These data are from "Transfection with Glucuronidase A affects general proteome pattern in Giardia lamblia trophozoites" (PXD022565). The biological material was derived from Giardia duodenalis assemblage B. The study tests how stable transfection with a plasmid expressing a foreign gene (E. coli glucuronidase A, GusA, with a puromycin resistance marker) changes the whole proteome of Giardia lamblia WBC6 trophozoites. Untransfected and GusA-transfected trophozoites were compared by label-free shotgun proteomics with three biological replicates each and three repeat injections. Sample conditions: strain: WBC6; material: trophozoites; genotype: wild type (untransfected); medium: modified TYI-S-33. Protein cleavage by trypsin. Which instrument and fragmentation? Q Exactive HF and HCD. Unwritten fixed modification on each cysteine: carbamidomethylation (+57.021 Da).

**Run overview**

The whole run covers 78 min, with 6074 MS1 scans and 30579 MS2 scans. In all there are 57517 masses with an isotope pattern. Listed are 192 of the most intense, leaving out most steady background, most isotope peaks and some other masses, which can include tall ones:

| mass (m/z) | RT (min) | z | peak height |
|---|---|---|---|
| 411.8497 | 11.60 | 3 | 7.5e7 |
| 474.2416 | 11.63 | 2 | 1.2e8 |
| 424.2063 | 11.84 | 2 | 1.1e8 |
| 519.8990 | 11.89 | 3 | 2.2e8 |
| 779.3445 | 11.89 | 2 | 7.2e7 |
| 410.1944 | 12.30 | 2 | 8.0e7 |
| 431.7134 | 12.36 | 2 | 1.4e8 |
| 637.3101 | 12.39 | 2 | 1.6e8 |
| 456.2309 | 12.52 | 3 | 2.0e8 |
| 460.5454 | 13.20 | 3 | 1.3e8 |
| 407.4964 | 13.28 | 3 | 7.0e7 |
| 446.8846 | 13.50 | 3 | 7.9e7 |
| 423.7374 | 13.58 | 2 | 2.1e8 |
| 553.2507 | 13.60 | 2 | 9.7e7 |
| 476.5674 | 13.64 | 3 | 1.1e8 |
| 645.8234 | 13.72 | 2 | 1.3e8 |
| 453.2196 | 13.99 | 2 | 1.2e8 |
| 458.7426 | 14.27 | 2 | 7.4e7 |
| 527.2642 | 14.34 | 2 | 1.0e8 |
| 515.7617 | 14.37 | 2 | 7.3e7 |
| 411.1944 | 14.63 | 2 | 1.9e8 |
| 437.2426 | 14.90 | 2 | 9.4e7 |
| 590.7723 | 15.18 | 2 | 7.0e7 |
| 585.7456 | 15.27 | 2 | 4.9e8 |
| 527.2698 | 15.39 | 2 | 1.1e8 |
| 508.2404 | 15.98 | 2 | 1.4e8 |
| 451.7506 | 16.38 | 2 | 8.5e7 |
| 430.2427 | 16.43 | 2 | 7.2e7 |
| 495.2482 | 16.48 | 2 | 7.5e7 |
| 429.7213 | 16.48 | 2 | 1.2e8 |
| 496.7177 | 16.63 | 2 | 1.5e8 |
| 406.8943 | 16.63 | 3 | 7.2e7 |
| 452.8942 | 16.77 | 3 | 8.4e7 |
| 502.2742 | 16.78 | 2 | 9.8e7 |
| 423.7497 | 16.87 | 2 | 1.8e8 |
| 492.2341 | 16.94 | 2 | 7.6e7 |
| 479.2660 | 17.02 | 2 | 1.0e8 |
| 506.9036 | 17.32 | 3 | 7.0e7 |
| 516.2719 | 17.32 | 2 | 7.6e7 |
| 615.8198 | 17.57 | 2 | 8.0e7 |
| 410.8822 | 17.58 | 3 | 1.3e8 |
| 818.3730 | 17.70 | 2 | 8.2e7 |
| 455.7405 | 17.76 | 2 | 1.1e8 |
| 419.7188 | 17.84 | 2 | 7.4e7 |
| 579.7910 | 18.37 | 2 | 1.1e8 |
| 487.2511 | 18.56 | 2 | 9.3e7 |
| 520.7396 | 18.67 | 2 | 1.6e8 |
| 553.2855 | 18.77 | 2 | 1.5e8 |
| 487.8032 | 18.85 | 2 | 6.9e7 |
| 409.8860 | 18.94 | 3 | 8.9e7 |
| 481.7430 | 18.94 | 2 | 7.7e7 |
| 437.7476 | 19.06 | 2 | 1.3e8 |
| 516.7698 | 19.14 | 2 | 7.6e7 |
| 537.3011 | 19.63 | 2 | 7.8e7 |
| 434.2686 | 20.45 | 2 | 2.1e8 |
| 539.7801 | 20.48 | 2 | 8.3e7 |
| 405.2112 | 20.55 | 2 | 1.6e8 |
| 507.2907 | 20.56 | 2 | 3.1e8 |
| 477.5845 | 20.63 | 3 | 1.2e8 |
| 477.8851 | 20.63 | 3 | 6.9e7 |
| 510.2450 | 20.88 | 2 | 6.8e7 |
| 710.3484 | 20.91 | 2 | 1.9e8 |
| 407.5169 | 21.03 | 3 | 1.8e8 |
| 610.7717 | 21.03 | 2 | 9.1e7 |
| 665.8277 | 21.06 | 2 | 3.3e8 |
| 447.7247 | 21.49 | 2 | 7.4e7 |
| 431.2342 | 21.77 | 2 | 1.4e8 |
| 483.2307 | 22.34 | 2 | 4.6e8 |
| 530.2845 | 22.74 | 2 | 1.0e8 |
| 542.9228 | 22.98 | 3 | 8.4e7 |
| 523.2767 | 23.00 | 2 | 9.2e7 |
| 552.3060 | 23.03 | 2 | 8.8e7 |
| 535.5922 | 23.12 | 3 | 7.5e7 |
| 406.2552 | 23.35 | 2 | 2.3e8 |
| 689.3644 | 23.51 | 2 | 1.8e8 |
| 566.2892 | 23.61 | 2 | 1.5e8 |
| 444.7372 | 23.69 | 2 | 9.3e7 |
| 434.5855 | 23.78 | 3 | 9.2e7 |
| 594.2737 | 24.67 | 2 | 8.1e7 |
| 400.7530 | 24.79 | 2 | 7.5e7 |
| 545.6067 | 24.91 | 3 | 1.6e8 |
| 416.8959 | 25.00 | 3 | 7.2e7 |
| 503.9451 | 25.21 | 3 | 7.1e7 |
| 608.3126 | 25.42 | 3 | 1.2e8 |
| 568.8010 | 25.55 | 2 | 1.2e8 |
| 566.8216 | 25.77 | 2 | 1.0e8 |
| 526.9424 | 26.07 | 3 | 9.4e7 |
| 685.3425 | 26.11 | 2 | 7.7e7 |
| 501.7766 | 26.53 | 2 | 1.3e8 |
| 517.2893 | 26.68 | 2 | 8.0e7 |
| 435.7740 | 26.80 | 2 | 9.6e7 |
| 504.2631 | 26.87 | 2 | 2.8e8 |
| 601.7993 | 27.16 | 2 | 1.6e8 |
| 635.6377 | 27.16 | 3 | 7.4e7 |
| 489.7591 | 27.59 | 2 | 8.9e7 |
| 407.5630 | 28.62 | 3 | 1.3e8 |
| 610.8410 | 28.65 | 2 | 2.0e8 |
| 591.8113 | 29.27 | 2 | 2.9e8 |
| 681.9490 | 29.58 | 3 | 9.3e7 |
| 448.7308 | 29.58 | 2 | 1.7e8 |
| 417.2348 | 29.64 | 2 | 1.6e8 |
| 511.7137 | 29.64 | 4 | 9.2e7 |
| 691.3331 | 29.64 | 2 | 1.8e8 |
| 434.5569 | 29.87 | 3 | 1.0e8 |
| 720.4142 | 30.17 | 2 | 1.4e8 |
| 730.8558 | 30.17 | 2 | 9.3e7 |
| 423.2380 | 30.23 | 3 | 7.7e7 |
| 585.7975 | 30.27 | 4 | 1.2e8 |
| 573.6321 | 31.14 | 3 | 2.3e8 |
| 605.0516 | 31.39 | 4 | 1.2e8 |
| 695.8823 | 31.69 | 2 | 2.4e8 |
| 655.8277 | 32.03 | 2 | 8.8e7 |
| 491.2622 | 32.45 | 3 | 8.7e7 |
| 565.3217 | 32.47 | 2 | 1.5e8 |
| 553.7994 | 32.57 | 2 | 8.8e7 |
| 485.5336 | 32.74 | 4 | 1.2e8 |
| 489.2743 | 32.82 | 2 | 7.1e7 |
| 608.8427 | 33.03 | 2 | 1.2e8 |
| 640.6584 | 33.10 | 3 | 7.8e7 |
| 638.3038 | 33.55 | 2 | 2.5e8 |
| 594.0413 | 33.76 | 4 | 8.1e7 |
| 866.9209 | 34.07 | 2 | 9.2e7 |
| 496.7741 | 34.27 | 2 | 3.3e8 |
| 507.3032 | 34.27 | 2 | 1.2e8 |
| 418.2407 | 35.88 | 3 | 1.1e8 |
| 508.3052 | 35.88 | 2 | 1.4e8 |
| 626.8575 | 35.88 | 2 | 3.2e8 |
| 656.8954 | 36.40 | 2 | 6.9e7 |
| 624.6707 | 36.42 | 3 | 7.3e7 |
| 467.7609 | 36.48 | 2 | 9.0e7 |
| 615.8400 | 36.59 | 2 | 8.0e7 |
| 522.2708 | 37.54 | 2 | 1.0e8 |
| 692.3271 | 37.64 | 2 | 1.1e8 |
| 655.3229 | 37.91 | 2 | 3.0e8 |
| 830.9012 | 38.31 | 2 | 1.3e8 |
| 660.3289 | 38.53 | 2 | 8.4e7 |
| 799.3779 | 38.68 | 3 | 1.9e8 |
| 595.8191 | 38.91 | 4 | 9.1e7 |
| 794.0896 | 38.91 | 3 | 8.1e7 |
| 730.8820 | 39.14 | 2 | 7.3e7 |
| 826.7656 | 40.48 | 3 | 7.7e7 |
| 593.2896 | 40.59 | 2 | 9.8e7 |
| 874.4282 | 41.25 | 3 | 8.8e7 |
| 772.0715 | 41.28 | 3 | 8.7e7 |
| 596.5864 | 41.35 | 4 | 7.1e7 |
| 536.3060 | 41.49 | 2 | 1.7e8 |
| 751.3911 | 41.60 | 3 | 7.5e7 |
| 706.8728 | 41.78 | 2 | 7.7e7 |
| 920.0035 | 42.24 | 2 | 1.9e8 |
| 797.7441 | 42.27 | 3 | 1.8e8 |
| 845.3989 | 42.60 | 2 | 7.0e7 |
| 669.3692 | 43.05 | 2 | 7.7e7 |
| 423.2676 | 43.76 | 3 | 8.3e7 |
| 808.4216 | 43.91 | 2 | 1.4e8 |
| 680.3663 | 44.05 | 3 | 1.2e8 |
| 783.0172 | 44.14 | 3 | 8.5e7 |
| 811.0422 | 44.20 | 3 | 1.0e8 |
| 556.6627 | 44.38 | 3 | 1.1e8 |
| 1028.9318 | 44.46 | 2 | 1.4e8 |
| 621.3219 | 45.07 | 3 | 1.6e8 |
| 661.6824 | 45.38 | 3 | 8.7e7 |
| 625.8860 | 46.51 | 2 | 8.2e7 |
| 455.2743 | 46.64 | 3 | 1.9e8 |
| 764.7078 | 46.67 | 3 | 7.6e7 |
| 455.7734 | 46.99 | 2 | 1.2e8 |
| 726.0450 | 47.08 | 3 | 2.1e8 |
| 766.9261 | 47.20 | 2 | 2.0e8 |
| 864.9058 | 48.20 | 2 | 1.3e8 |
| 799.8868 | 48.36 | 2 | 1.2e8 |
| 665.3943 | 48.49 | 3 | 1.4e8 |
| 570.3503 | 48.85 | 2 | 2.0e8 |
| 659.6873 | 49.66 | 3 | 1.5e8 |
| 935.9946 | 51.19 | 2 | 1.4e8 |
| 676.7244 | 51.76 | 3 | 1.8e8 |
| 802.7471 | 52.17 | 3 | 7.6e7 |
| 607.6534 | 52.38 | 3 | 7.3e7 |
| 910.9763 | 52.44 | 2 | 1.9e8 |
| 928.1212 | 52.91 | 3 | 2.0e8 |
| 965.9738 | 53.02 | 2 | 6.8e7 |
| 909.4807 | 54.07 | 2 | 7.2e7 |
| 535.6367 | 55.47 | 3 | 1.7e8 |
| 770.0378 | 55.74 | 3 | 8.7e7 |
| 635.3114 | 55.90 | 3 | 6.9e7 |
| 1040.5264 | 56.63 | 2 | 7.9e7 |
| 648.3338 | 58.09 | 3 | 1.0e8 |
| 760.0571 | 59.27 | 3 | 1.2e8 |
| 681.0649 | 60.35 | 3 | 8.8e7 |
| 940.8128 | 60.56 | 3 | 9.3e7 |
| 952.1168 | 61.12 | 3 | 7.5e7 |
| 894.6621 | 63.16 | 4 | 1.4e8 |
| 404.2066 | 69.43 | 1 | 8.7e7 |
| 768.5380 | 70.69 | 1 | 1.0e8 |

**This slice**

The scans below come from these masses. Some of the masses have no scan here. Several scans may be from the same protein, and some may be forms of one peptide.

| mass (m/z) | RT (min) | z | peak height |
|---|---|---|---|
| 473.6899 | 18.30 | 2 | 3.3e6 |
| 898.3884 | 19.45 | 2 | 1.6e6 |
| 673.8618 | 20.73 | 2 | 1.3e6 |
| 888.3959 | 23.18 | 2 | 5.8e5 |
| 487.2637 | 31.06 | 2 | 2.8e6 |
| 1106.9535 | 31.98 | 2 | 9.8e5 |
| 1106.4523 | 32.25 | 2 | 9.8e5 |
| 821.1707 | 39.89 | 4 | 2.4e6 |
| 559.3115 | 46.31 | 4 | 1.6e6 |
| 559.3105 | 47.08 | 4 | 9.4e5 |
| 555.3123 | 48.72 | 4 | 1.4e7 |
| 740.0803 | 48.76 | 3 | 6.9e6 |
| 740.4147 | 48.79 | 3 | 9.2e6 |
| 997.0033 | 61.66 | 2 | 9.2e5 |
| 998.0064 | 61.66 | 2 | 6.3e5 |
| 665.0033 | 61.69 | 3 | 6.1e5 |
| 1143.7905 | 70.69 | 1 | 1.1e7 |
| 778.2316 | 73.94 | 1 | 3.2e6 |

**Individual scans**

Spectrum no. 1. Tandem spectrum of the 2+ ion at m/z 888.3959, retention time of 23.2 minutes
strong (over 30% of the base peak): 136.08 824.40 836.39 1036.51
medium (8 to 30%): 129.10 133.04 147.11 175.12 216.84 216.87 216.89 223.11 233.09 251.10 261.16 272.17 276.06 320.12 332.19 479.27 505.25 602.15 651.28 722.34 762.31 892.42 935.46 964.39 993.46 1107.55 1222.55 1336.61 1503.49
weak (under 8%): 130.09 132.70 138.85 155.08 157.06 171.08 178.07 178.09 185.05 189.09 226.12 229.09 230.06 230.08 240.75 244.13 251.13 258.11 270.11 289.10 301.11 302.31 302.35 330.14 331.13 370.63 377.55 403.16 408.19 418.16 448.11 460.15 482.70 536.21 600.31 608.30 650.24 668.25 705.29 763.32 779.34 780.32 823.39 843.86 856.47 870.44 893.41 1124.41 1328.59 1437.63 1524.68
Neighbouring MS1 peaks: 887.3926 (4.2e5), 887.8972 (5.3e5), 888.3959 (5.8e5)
Putative peptide: YSSTNDATVNNEFANK isolated at M+1 [high, 99%]
Matched peaks:
129.10	y1-H2O
130.09	y1-NH3
136.08	imm. Y
147.11	y1
171.08	int ST-H2O
189.09	int ST
223.11	a2
229.09	int NN
233.09	b2-H2O
244.13	y2-NH3
251.10	b2
261.16	y2
301.11	int NDA
320.12	b3-H2O
331.13	int TND
332.19	y3
418.16	int STND
479.27	y4
536.21	b5-NH3
608.30	y5
650.24	b6-H2O
668.25	b6
722.34	y6
836.39	y7
935.46	y8
1036.51	y9
1107.55	y10
1336.61	y12
1524.68	y14

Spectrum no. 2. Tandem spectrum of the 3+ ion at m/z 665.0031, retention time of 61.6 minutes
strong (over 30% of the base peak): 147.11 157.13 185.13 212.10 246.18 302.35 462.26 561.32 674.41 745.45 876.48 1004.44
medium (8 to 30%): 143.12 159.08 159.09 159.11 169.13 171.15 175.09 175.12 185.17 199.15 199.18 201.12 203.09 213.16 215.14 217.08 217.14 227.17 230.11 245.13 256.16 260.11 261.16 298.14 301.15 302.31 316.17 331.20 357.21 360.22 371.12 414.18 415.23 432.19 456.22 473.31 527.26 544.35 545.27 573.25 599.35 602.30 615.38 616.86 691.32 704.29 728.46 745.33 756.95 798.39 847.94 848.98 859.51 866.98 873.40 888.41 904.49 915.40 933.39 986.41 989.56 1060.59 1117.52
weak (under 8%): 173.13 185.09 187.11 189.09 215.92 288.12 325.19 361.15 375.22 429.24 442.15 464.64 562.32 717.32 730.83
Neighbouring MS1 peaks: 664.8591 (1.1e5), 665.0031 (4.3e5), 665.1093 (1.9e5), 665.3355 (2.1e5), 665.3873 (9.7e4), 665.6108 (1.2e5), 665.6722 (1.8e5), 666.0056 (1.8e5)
Putative peptide: ASAAMLGDSEAIMAIVSEVK [high, 99%]
Matched peaks:
147.11	y1
157.13	int AI-CO
159.08	b2
159.11	int VS-CO
175.09	int AM-CO
185.13	int AI
185.17	int IV-CO
187.11	int VS
189.09	int SE-CO
203.09	int AM
212.10	b3-H2O
213.16	int IV
217.08	int SE
217.14	int ML-CO
230.11	b3
245.13	int ML
246.18	y2
288.12	int SEA
301.15	b4
316.17	int AML
357.21	y3-H2O
375.22	y3
414.18	b5-H2O
429.24	int IVSE
432.19	b5
462.26	y4
527.26	b6-H2O
545.27	b6
561.32	y5
602.30	b7
674.41	y6
717.32	b8
745.45	y7
876.48	y8
915.40	b10-H2O
933.39	b10
986.41	b11-H2O
989.56	y9
1004.44	b11
1060.59	y10
1117.52	b12

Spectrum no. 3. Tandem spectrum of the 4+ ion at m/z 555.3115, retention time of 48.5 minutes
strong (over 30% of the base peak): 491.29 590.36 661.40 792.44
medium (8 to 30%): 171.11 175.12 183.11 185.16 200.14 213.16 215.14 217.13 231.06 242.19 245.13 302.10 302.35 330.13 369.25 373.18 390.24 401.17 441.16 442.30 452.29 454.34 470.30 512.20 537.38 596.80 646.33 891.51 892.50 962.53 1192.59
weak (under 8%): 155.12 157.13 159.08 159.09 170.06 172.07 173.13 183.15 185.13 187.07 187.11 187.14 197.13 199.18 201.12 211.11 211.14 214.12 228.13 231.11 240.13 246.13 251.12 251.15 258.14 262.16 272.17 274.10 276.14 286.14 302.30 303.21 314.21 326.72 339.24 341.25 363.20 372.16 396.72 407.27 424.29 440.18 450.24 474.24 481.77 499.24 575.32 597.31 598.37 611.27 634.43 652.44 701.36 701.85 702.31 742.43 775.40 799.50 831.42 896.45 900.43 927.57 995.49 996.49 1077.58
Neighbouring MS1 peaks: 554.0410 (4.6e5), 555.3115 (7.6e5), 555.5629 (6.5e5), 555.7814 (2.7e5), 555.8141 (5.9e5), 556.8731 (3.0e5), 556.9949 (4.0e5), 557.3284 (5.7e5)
Putative peptide: LKVLTPFQVDDAVMAVTSKR [high, 99%]
Matched peaks:
159.08	int DA-CO
171.11	int AV
173.13	int VT-CO
175.12	y1
183.11	int VT-H2O
185.16	int VL-CO
187.07	int DA
187.14	int LT-CO
197.13	int LT-H2O
200.14	int QV-CO
201.12	int VT
213.16	int VL
215.14	int LT
217.13	int PF-CO
228.13	int QV
231.06	int DD
231.11	int VM
242.19	b2
245.13	int PF
276.14	int FQ
286.14	int DAV
302.10	int DDA
303.21	y2
314.21	int VLT
326.72	b6 2+
330.13	int VDD
341.25	b3
373.18	int PFQ
390.24	y3
396.72	y7 2+
401.17	int VDDA
442.30	int KVLT
454.34	b4
474.24	int TPFQ
481.77	y9 2+
491.29	y4
537.38	b5-H2O
590.36	y5
596.80	y11 2+
634.43	b6-H2O
646.33	y12 2+
652.44	b6
661.40	y6
701.36	y13-H2O 2+
701.85	y13-NH3 2+
702.31	int PFQVDD
792.44	y7
799.50	b7
891.51	y8
927.57	b8
1077.58	y10
1192.59	y11

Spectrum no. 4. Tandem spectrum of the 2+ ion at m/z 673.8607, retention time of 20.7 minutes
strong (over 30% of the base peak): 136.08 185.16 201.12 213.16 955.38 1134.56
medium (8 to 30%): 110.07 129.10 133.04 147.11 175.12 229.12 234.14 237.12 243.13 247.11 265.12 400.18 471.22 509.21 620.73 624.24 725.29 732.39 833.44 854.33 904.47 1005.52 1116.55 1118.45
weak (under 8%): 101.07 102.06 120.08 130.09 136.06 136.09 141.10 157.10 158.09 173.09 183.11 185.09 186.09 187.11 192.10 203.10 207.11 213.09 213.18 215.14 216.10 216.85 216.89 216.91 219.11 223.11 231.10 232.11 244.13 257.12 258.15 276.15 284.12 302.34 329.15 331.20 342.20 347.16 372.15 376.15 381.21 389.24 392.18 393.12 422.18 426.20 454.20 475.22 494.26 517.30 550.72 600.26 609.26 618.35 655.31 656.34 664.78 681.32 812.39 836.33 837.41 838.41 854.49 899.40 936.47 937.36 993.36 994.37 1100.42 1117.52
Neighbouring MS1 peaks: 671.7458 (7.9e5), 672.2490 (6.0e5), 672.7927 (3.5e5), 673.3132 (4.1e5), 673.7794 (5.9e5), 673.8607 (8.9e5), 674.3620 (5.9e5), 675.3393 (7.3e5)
Putative peptide: VIETATNTQLEK [high, 99%]
Matched peaks:
101.07	imm. Q
102.06	imm. E
129.10	y1-H2O
130.09	y1-NH3
147.11	y1
185.16	a2
213.16	b2
258.15	y2-H2O
276.15	y2
342.20	b3
389.24	y3
494.26	y9-H2O 2+
517.30	y4
618.35	y5
732.39	y6
833.44	y7
904.47	y8
1005.52	y9
1116.55	y10-H2O
1134.56	y10
Another precursor seems to contribute: DLYTETDSSCR/2 at m/z 673.78, with y1 175.12, b2 229.12, b3 392.18, y3 422.18, y4 509.21, y5 624.24, y6 725.29, y7 854.33, y8 955.38, y9 1118.45

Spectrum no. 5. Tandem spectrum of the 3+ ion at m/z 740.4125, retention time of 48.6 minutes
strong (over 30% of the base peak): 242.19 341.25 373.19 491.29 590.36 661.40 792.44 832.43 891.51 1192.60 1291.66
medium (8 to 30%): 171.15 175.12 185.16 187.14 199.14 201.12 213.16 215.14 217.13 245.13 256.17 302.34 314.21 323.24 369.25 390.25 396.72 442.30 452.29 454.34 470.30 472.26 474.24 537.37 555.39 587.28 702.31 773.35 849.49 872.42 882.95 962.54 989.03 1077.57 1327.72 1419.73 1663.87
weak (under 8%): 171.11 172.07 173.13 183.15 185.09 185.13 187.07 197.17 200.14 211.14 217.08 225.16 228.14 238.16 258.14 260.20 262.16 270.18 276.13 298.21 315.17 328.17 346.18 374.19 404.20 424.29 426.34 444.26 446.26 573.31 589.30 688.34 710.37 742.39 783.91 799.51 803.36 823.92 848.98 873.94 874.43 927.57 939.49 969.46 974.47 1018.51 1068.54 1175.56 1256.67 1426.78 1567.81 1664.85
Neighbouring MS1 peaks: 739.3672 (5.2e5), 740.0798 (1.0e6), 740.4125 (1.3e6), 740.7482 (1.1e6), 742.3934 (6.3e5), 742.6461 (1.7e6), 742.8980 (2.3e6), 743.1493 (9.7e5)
Putative peptide: LKVLTPFQVDDAVMAVTSKR isolated at M+1 [high, 99%]
Matched peaks:
171.11	int AV
173.13	int VT-CO
175.12	y1
185.16	int VL-CO
187.07	int DA
187.14	int LT-CO
200.14	int QV-CO
201.12	int VT
213.16	int VL
215.14	int LT
217.13	int PF-CO
225.16	b2-NH3
228.14	int QV
242.19	b2
245.13	int PF
276.13	int FQ
314.21	int VLT
323.24	b3-H2O
328.17	int TPF-H2O
341.25	b3
346.18	int TPF
373.19	int PFQ
390.25	y3
396.72	y7 2+
426.34	a4
442.30	int KVLT
446.26	y8 2+
454.34	b4
472.26	int PFQV
474.24	int TPFQ
491.29	y4
537.37	b5-H2O
555.39	b5
587.28	int PFQVD
590.36	y5
661.40	y6
702.31	int PFQVDD
710.37	y13 2+
792.44	y7
799.51	b7
823.92	y15-NH3 2+
832.43	y15 2+
873.94	y16-H2O 2+
882.95	y16 2+
891.51	y8
927.57	b8
939.49	y17 2+
962.54	y9
989.03	y18 2+
1077.57	y10
1192.60	y11
1291.66	y12
1327.72	b12
1419.73	y13
1426.78	b13

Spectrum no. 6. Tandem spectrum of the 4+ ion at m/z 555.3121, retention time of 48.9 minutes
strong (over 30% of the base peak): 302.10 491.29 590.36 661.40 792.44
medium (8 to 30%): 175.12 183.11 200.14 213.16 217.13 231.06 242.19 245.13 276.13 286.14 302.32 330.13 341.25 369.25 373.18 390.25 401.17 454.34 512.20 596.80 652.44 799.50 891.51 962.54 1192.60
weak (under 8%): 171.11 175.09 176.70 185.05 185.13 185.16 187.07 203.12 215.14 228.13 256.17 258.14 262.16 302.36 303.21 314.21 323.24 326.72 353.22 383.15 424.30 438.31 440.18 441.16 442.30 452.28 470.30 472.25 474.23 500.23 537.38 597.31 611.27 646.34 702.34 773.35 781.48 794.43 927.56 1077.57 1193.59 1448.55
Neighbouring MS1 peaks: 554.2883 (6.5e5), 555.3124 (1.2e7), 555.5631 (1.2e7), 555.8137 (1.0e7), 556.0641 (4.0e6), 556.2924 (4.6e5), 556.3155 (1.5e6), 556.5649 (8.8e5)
The same precursor as scan 3 and at about the same time. The peaks in common include scan 3's y5, y6, y7, y8, y10, y11, y11 2+ and y12 2+.
Putative peptide: LKVLTPFQVDDAVMAVTSKR [high, 99%]
Matched peaks:
171.11	int AV
175.12	y1
185.16	int VL-CO
187.07	int DA
200.14	int QV-CO
213.16	int VL
215.14	int LT
217.13	int PF-CO
228.13	int QV
231.06	int DD
242.19	b2
245.13	int PF
276.13	int FQ
286.14	int DAV
302.10	int DDA
303.21	y2
314.21	int VLT
323.24	b3-H2O
326.72	b6 2+
330.13	int VDD
341.25	b3
390.25	y3
401.17	int VDDA
442.30	int KVLT
454.34	b4
474.23	int TPFQ
491.29	y4
537.38	b5-H2O
590.36	y5
596.80	y11 2+
646.34	y12 2+
652.44	b6
661.40	y6
792.44	y7
799.50	b7
891.51	y8
927.56	b8
962.54	y9
1077.57	y10
1192.60	y11

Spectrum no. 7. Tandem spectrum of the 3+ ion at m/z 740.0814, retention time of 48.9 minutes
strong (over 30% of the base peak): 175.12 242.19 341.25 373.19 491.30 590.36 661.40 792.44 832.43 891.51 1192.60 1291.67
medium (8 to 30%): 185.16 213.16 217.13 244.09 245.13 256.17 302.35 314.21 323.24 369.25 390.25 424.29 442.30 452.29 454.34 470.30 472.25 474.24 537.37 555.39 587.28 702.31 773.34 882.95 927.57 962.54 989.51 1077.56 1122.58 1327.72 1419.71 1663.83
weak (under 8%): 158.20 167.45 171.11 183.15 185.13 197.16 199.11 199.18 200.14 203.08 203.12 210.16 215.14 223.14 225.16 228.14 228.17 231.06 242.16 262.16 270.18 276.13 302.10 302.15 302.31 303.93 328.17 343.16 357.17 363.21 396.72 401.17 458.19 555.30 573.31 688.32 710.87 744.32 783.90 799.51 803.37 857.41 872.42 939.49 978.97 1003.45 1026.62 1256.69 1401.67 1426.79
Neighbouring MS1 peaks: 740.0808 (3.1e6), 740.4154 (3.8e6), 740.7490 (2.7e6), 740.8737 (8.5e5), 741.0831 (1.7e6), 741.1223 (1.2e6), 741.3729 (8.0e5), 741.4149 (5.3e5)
The same neutral mass as scan 6, in a different charge state and at about the same time. The peaks in common include scan 6's y4, y5, y6, y7, y8, y9, y10 and y11.
Putative peptide: LKVLTPFQVDDAVMAVTSKR [high, 99%]
Matched peaks:
171.11	int AV
175.12	y1
185.16	int VL-CO
199.11	int TP
200.14	int QV-CO
203.08	int MA
213.16	int VL
215.14	int LT
225.16	b2-NH3
228.14	int QV
228.17	int KV
231.06	int DD
242.19	b2
276.13	int FQ
302.10	int DDA
302.15	int AVM
314.21	int VLT
323.24	b3-H2O
341.25	b3
343.16	int QVD
373.19	int PFQ
390.25	y3
396.72	y7 2+
401.17	int VDDA
442.30	int KVLT
454.34	b4
472.25	int PFQV
474.24	int TPFQ
491.30	y4
537.37	b5-H2O
555.39	b5
587.28	int PFQVD
590.36	y5
661.40	y6
702.31	int PFQVDD
783.90	y14 2+
792.44	y7
799.51	b7
832.43	y15 2+
882.95	y16 2+
891.51	y8
927.57	b8
939.49	y17 2+
962.54	y9
1026.62	b9
1077.56	y10
1192.60	y11
1256.69	b11
1291.67	y12
1327.72	b12
1419.71	y13
1426.79	b13
1663.83	y15

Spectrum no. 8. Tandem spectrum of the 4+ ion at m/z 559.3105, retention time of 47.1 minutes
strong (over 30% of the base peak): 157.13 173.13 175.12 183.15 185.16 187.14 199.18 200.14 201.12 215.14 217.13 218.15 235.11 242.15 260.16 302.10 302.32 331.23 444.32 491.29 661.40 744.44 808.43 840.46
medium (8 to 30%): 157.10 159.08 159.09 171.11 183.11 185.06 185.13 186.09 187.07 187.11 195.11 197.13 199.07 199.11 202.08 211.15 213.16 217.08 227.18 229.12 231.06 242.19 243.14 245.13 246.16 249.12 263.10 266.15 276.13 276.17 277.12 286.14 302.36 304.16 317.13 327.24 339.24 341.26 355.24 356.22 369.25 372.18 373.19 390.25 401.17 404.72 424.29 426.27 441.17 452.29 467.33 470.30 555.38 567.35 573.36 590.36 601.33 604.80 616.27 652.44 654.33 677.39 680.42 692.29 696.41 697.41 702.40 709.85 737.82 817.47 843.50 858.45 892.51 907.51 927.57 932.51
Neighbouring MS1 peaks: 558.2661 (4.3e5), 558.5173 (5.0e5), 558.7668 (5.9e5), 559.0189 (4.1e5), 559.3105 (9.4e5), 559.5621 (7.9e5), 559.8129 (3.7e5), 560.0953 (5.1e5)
Compared with scan 7, this peptide measures about 15.99 Da heavier. The peaks in common include that scan's b3, b5, b8, y1, y3, y4, y5 and y6. Moved by the same mass, divided by the ion's charge: scan 7's y7 to 808.43, y7 2+ to 404.72, y8 to 907.51.
Putative peptide: LKVLTPFQVDDAVM(+15.99)AVTSKR [high, 99%]
Matched peaks:
175.12	y1
242.19	b2
341.26	b3
390.25	y3
404.72	y7 2+
491.29	y4
555.38	b5
590.36	y5
604.80	y11 2+
652.44	b6
654.33	y12 2+
661.40	y6
709.85	y13-NH3 2+
744.44	y7-CH4SO
808.43	y7
907.51	y8
927.57	b8

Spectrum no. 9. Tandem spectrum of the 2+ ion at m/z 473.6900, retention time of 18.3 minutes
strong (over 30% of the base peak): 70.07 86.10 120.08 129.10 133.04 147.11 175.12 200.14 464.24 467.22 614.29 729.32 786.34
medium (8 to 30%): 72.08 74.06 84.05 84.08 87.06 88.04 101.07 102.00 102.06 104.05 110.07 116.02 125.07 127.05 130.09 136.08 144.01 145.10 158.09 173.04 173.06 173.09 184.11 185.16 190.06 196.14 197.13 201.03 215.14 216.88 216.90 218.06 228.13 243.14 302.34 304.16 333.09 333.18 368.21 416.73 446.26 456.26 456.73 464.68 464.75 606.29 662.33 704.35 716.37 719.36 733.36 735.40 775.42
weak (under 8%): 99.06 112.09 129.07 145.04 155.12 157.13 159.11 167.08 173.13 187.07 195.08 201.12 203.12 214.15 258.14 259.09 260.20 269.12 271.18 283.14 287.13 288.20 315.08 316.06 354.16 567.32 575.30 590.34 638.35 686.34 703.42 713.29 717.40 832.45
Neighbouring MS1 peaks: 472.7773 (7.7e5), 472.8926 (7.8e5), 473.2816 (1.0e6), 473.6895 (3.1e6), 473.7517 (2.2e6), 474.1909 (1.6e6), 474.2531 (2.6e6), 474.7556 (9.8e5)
Putative peptide: CGDFYER [high, 99%]
Matched peaks:
84.05	imm. E-H2O
88.04	imm. D
102.06	imm. E
112.09	imm. R-NH3
120.08	imm. F
133.04	a1
136.08	imm. Y
158.09	y1-NH3
175.12	y1
190.06	a2
218.06	b2
287.13	y2-NH3
304.16	y2
315.08	b3-H2O
333.09	b3
464.68	precursor-H2O 2+
467.22	y3
614.29	y4
729.32	y5
786.34	y6

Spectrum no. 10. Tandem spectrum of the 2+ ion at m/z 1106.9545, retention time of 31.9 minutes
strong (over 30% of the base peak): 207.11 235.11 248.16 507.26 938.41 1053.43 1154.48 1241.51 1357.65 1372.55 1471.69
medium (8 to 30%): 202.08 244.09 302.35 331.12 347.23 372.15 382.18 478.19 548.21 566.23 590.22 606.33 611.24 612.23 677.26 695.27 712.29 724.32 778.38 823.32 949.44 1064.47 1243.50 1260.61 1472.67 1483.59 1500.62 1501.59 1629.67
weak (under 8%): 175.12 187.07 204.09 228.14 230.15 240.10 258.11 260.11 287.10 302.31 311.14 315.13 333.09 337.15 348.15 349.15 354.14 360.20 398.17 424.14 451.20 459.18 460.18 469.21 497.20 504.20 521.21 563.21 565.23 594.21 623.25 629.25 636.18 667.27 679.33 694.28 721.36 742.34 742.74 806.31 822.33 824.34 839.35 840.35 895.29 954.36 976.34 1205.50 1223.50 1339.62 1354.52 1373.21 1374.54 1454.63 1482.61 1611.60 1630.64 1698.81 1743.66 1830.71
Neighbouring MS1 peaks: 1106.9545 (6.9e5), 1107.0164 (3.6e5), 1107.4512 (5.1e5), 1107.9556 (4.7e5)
Putative peptide: AYFSNEQMSTDCGDVCVTK isolated at M+1 [high, 99%]
Matched peaks:
202.08	int SN
207.11	a2
230.15	y2-H2O
235.11	b2
240.10	int EQ-H2O
244.09	int NE
248.16	y2
258.11	int EQ
260.11	int QM
311.14	int YF
331.12	int SNE
333.09	int DCG
347.23	y3
349.15	int FSN
354.14	int NEQ-H2O
372.15	int NEQ
382.18	b3
398.17	int YFS
451.20	b4-H2O
459.18	int SNEQ
469.21	b4
478.19	int FSNE
507.26	y4
566.23	b5-NH3
606.33	y5
694.28	b6-H2O
695.27	b6-NH3
712.29	b6
721.36	y6
778.38	y7
822.33	b7-H2O
823.32	b7-NH3
840.35	b7
938.41	y8
954.36	b8-NH3
1053.43	y9
1154.48	y10
1223.50	y11-H2O
1241.51	y11
1372.55	y12
1482.61	y13-H2O
1483.59	y13-NH3
1500.62	y13
1629.67	y14
1830.71	y16

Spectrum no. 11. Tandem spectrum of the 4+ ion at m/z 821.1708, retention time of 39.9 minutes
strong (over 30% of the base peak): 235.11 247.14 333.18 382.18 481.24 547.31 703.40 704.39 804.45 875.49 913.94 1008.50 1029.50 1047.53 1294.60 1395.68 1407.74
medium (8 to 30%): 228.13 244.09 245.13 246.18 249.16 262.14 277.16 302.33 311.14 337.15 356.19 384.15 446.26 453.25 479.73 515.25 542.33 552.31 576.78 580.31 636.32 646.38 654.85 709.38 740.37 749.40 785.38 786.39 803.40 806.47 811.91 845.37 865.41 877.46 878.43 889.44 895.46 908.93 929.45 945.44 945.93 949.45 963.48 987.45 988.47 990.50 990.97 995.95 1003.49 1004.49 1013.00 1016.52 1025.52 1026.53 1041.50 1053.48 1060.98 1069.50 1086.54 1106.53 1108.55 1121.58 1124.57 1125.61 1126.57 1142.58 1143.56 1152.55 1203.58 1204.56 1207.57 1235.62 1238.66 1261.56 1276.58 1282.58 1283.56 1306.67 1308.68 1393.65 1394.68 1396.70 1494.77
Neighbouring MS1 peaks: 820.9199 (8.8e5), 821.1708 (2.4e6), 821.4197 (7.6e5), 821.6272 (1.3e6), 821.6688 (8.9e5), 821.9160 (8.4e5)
Putative peptide: AYFVVPEVDRKPTGQTVVSCGDATGVTLADK isolated at M+1 [fairly high, 95%]
Matched peaks:
235.11	b2
244.09	int GDA
262.14	y2
333.18	y3
382.18	b3
446.26	y4
453.25	a4
481.24	b4
547.31	y5
552.31	a5
580.31	b5
646.38	y6
703.40	y7
804.45	y8
875.49	y9
990.50	y10
1047.53	y11
1108.55	b20-H2O 2+
1203.58	b22 2+
1207.57	y12
1276.58	y13-H2O
1294.60	y13
1393.65	y14

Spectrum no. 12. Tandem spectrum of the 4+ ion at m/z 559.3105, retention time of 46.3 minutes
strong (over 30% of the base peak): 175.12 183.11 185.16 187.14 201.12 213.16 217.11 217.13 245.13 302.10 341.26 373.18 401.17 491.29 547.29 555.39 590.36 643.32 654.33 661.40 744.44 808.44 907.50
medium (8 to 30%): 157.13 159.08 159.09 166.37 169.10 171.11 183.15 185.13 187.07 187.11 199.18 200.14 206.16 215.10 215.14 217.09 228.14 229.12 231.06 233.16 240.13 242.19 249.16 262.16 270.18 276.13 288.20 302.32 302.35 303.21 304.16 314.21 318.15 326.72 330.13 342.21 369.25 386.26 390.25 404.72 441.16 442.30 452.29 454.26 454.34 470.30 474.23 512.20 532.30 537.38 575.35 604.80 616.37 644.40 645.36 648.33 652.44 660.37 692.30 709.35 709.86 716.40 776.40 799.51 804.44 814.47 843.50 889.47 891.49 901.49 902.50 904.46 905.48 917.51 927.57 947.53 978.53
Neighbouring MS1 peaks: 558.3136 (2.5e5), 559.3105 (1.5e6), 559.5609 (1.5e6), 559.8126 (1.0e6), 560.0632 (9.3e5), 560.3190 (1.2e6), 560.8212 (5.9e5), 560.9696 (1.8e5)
The same precursor as scan 8. The peaks in common include that scan's y4, y5, y6, y7, y7 2+, y8, y11 2+ and y12 2+.
Putative peptide: LKVLTPFQVDDAVM(+15.99)AVTSKR [high, 99%]
Matched peaks:
175.12	y1
242.19	b2
302.10	int DDA
303.21	y2
314.21	int VLT
318.15	int AVM(+15.99)
326.72	b6 2+
330.13	int VDD
341.26	b3
390.25	y3
401.17	int VDDA
404.72	y7 2+
442.30	int KVLT
454.26	y8 2+
454.34	b4
491.29	y4
537.38	b5-H2O
547.29	y10 2+
555.39	b5
590.36	y5
604.80	y11 2+
652.44	b6
654.33	y12 2+
661.40	y6
709.35	y13-H2O 2+
709.86	y13-NH3 2+
744.44	y7-CH4SO
799.51	b7
808.44	y7
843.50	y8-CH4SO
907.50	y8
927.57	b8
978.53	y9

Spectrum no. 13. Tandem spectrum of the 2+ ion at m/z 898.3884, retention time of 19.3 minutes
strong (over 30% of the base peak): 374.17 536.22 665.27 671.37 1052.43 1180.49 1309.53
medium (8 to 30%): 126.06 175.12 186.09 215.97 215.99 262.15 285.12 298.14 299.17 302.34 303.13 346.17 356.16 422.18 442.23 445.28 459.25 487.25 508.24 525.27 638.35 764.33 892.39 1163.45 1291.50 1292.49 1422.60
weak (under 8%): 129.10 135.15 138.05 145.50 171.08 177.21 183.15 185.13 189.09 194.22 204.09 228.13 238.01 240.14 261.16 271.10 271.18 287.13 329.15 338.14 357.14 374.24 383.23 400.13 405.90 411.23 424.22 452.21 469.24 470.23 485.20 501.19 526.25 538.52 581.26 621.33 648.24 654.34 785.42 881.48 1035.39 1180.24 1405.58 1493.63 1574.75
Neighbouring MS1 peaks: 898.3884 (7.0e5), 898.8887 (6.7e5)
Putative peptide: STNAIEQCQVENCSR [high, 99%]
Matched peaks:
171.08	b2-H2O
175.12	y1
185.13	int AI
186.09	int NA
189.09	b2
228.13	int QV
262.15	y2
285.12	b3-H2O
287.13	int TNA
299.17	int NAI
303.13	b3
346.17	a4
356.16	b4-H2O
357.14	b4-NH3
374.17	b4
422.18	y3
442.23	int AIEQ
459.25	a5
469.24	b5-H2O
470.23	b5-NH3
487.25	b5
536.22	y4
648.24	y5-NH3
665.27	y5
764.33	y6
892.39	y7
1035.39	y8-NH3
1052.43	y8
1163.45	y9-NH3
1180.49	y9
1292.49	y10-NH3
1309.53	y10
1405.58	y11-NH3
1422.60	y11
1493.63	y12

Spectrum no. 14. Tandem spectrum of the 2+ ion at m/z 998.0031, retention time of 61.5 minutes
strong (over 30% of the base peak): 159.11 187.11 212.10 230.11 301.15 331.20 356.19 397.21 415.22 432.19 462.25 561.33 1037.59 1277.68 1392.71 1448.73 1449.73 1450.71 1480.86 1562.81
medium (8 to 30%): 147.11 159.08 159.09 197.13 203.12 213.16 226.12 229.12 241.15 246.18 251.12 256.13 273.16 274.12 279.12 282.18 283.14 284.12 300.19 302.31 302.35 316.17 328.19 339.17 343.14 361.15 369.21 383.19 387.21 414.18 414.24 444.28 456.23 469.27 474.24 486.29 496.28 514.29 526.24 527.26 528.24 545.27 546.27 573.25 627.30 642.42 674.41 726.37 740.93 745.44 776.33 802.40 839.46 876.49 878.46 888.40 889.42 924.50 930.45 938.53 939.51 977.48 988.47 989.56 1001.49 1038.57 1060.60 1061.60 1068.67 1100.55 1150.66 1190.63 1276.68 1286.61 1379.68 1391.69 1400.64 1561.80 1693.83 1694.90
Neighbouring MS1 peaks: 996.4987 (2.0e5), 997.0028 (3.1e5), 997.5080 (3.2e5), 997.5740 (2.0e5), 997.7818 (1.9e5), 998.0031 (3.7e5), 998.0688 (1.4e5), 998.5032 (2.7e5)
Putative peptide: ASAAMLGDSEAIMAIVSEVK isolated at M+2 [high, 99%]
Matched peaks:
147.11	y1
159.08	b2
212.10	b3-H2O
230.11	b3
246.18	y2
273.16	a4
274.12	int AAM
282.18	int IVS-H2O
283.14	b4-H2O
300.19	int IVS
301.15	b4
316.17	int AML
361.15	int SAAM
414.18	b5-H2O
415.22	int VSEV
432.19	b5
462.25	y4
527.26	b6-H2O
545.27	b6
561.33	y5
674.41	y6
745.44	y7
876.49	y8
989.56	y9
1060.60	y10
1061.60	y10 isotope
1276.68	y12
1277.68	y12 isotope
1391.69	y13
1448.73	y14
1449.73	y14 isotope
1561.80	y15
1562.81	y15 isotope

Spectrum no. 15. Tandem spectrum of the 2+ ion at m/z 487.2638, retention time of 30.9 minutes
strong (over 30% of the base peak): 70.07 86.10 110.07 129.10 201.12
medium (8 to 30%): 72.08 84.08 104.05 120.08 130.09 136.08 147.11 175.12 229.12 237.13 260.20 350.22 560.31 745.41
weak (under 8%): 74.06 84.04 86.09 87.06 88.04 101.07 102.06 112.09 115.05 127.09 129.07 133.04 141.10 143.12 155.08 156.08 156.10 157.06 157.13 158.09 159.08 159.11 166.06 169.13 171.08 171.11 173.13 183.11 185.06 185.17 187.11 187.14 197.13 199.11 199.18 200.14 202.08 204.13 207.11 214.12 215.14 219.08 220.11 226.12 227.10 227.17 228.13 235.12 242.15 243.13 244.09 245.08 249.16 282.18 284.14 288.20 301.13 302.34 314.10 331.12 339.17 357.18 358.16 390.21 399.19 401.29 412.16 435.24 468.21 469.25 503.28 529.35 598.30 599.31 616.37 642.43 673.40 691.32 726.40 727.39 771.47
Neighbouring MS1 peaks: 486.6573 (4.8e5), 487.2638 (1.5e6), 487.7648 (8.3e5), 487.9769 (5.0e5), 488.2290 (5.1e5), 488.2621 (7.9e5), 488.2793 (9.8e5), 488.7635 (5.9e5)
Putative peptide: DIEINELK [high, 98%]
Matched peaks:
84.04	imm. E-H2O
84.08	imm. K-NH3
86.10	imm. L/I
87.06	imm. N
88.04	a1
102.06	imm. E
129.10	y1-H2O
130.09	y1-NH3
147.11	y1
201.12	a2
229.12	b2
260.20	y2
339.17	int EIN-H2O
357.18	int EIN
358.16	b3
503.28	y4
616.37	y5
727.39	y6-H2O
745.41	y6

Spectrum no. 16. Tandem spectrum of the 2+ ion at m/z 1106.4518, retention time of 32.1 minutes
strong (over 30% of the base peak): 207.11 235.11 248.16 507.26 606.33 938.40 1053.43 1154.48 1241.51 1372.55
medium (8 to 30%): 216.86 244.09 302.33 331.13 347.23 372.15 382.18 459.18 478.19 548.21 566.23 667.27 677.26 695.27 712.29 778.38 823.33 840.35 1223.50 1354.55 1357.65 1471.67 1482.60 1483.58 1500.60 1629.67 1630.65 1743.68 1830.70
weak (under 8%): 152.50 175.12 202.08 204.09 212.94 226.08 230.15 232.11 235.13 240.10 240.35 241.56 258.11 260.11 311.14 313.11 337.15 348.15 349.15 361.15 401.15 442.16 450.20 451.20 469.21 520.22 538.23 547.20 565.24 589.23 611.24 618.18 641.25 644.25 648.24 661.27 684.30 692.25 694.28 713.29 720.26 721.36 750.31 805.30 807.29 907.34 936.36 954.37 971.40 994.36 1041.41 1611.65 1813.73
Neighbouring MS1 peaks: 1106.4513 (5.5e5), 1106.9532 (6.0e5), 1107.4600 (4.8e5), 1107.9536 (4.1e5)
Putative peptide: AYFSNEQMSTDCGDVCVTK [high, 99%]
Matched peaks:
202.08	int SN
207.11	a2
226.08	int NE-H2O
230.15	y2-H2O
232.11	int QM-CO
235.11	b2
240.10	int EQ-H2O
244.09	int NE
248.16	y2
258.11	int EQ
260.11	int QM
311.14	int YF
347.23	y3
349.15	int FSN
361.15	int CVT
372.15	int NEQ
382.18	b3
451.20	b4-H2O
459.18	int SNEQ
469.21	b4
478.19	int FSNE
507.26	y4
565.24	b5-H2O
566.23	b5-NH3
606.33	y5
684.30	a6
694.28	b6-H2O
695.27	b6-NH3
712.29	b6
721.36	y6
778.38	y7
823.33	b7-NH3
840.35	b7
938.40	y8
954.37	b8-NH3
971.40	b8
1041.41	b9-NH3
1053.43	y9
1154.48	y10
1223.50	y11-H2O
1241.51	y11
1354.55	y12-H2O
1372.55	y12
1482.60	y13-H2O
1483.58	y13-NH3
1500.60	y13
1611.65	y14-H2O
1629.67	y14
1743.68	y15
1813.73	y16-NH3

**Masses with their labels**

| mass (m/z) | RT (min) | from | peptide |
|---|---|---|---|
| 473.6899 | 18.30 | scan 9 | CGDFYER |
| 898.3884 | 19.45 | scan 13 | STNAIEQCQVENCSR |
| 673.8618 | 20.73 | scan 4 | VIETATNTQLEK |
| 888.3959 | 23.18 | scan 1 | YSSTNDATVNNEFANK isolated at M+1 |
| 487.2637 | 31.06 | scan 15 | DIEINELK |
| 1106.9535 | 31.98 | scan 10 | AYFSNEQMSTDCGDVCVTK isolated at M+1 |
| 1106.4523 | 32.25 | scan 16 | AYFSNEQMSTDCGDVCVTK |
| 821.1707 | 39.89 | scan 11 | AYFVVPEVDRKPTGQTVVSCGDATGVTLADK isolated at M+1 |
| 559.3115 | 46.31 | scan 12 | LKVLTPFQVDDAVM(+15.99)AVTSKR |
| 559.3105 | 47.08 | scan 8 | LKVLTPFQVDDAVM(+15.99)AVTSKR |
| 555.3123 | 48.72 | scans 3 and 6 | LKVLTPFQVDDAVMAVTSKR |
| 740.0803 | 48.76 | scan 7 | LKVLTPFQVDDAVMAVTSKR |
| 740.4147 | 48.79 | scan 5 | LKVLTPFQVDDAVMAVTSKR isolated at M+1 |
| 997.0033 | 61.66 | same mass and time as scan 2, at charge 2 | ASAAMLGDSEAIMAIVSEVK |
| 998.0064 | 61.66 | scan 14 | ASAAMLGDSEAIMAIVSEVK isolated at M+2 |
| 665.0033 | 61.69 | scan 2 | ASAAMLGDSEAIMAIVSEVK |
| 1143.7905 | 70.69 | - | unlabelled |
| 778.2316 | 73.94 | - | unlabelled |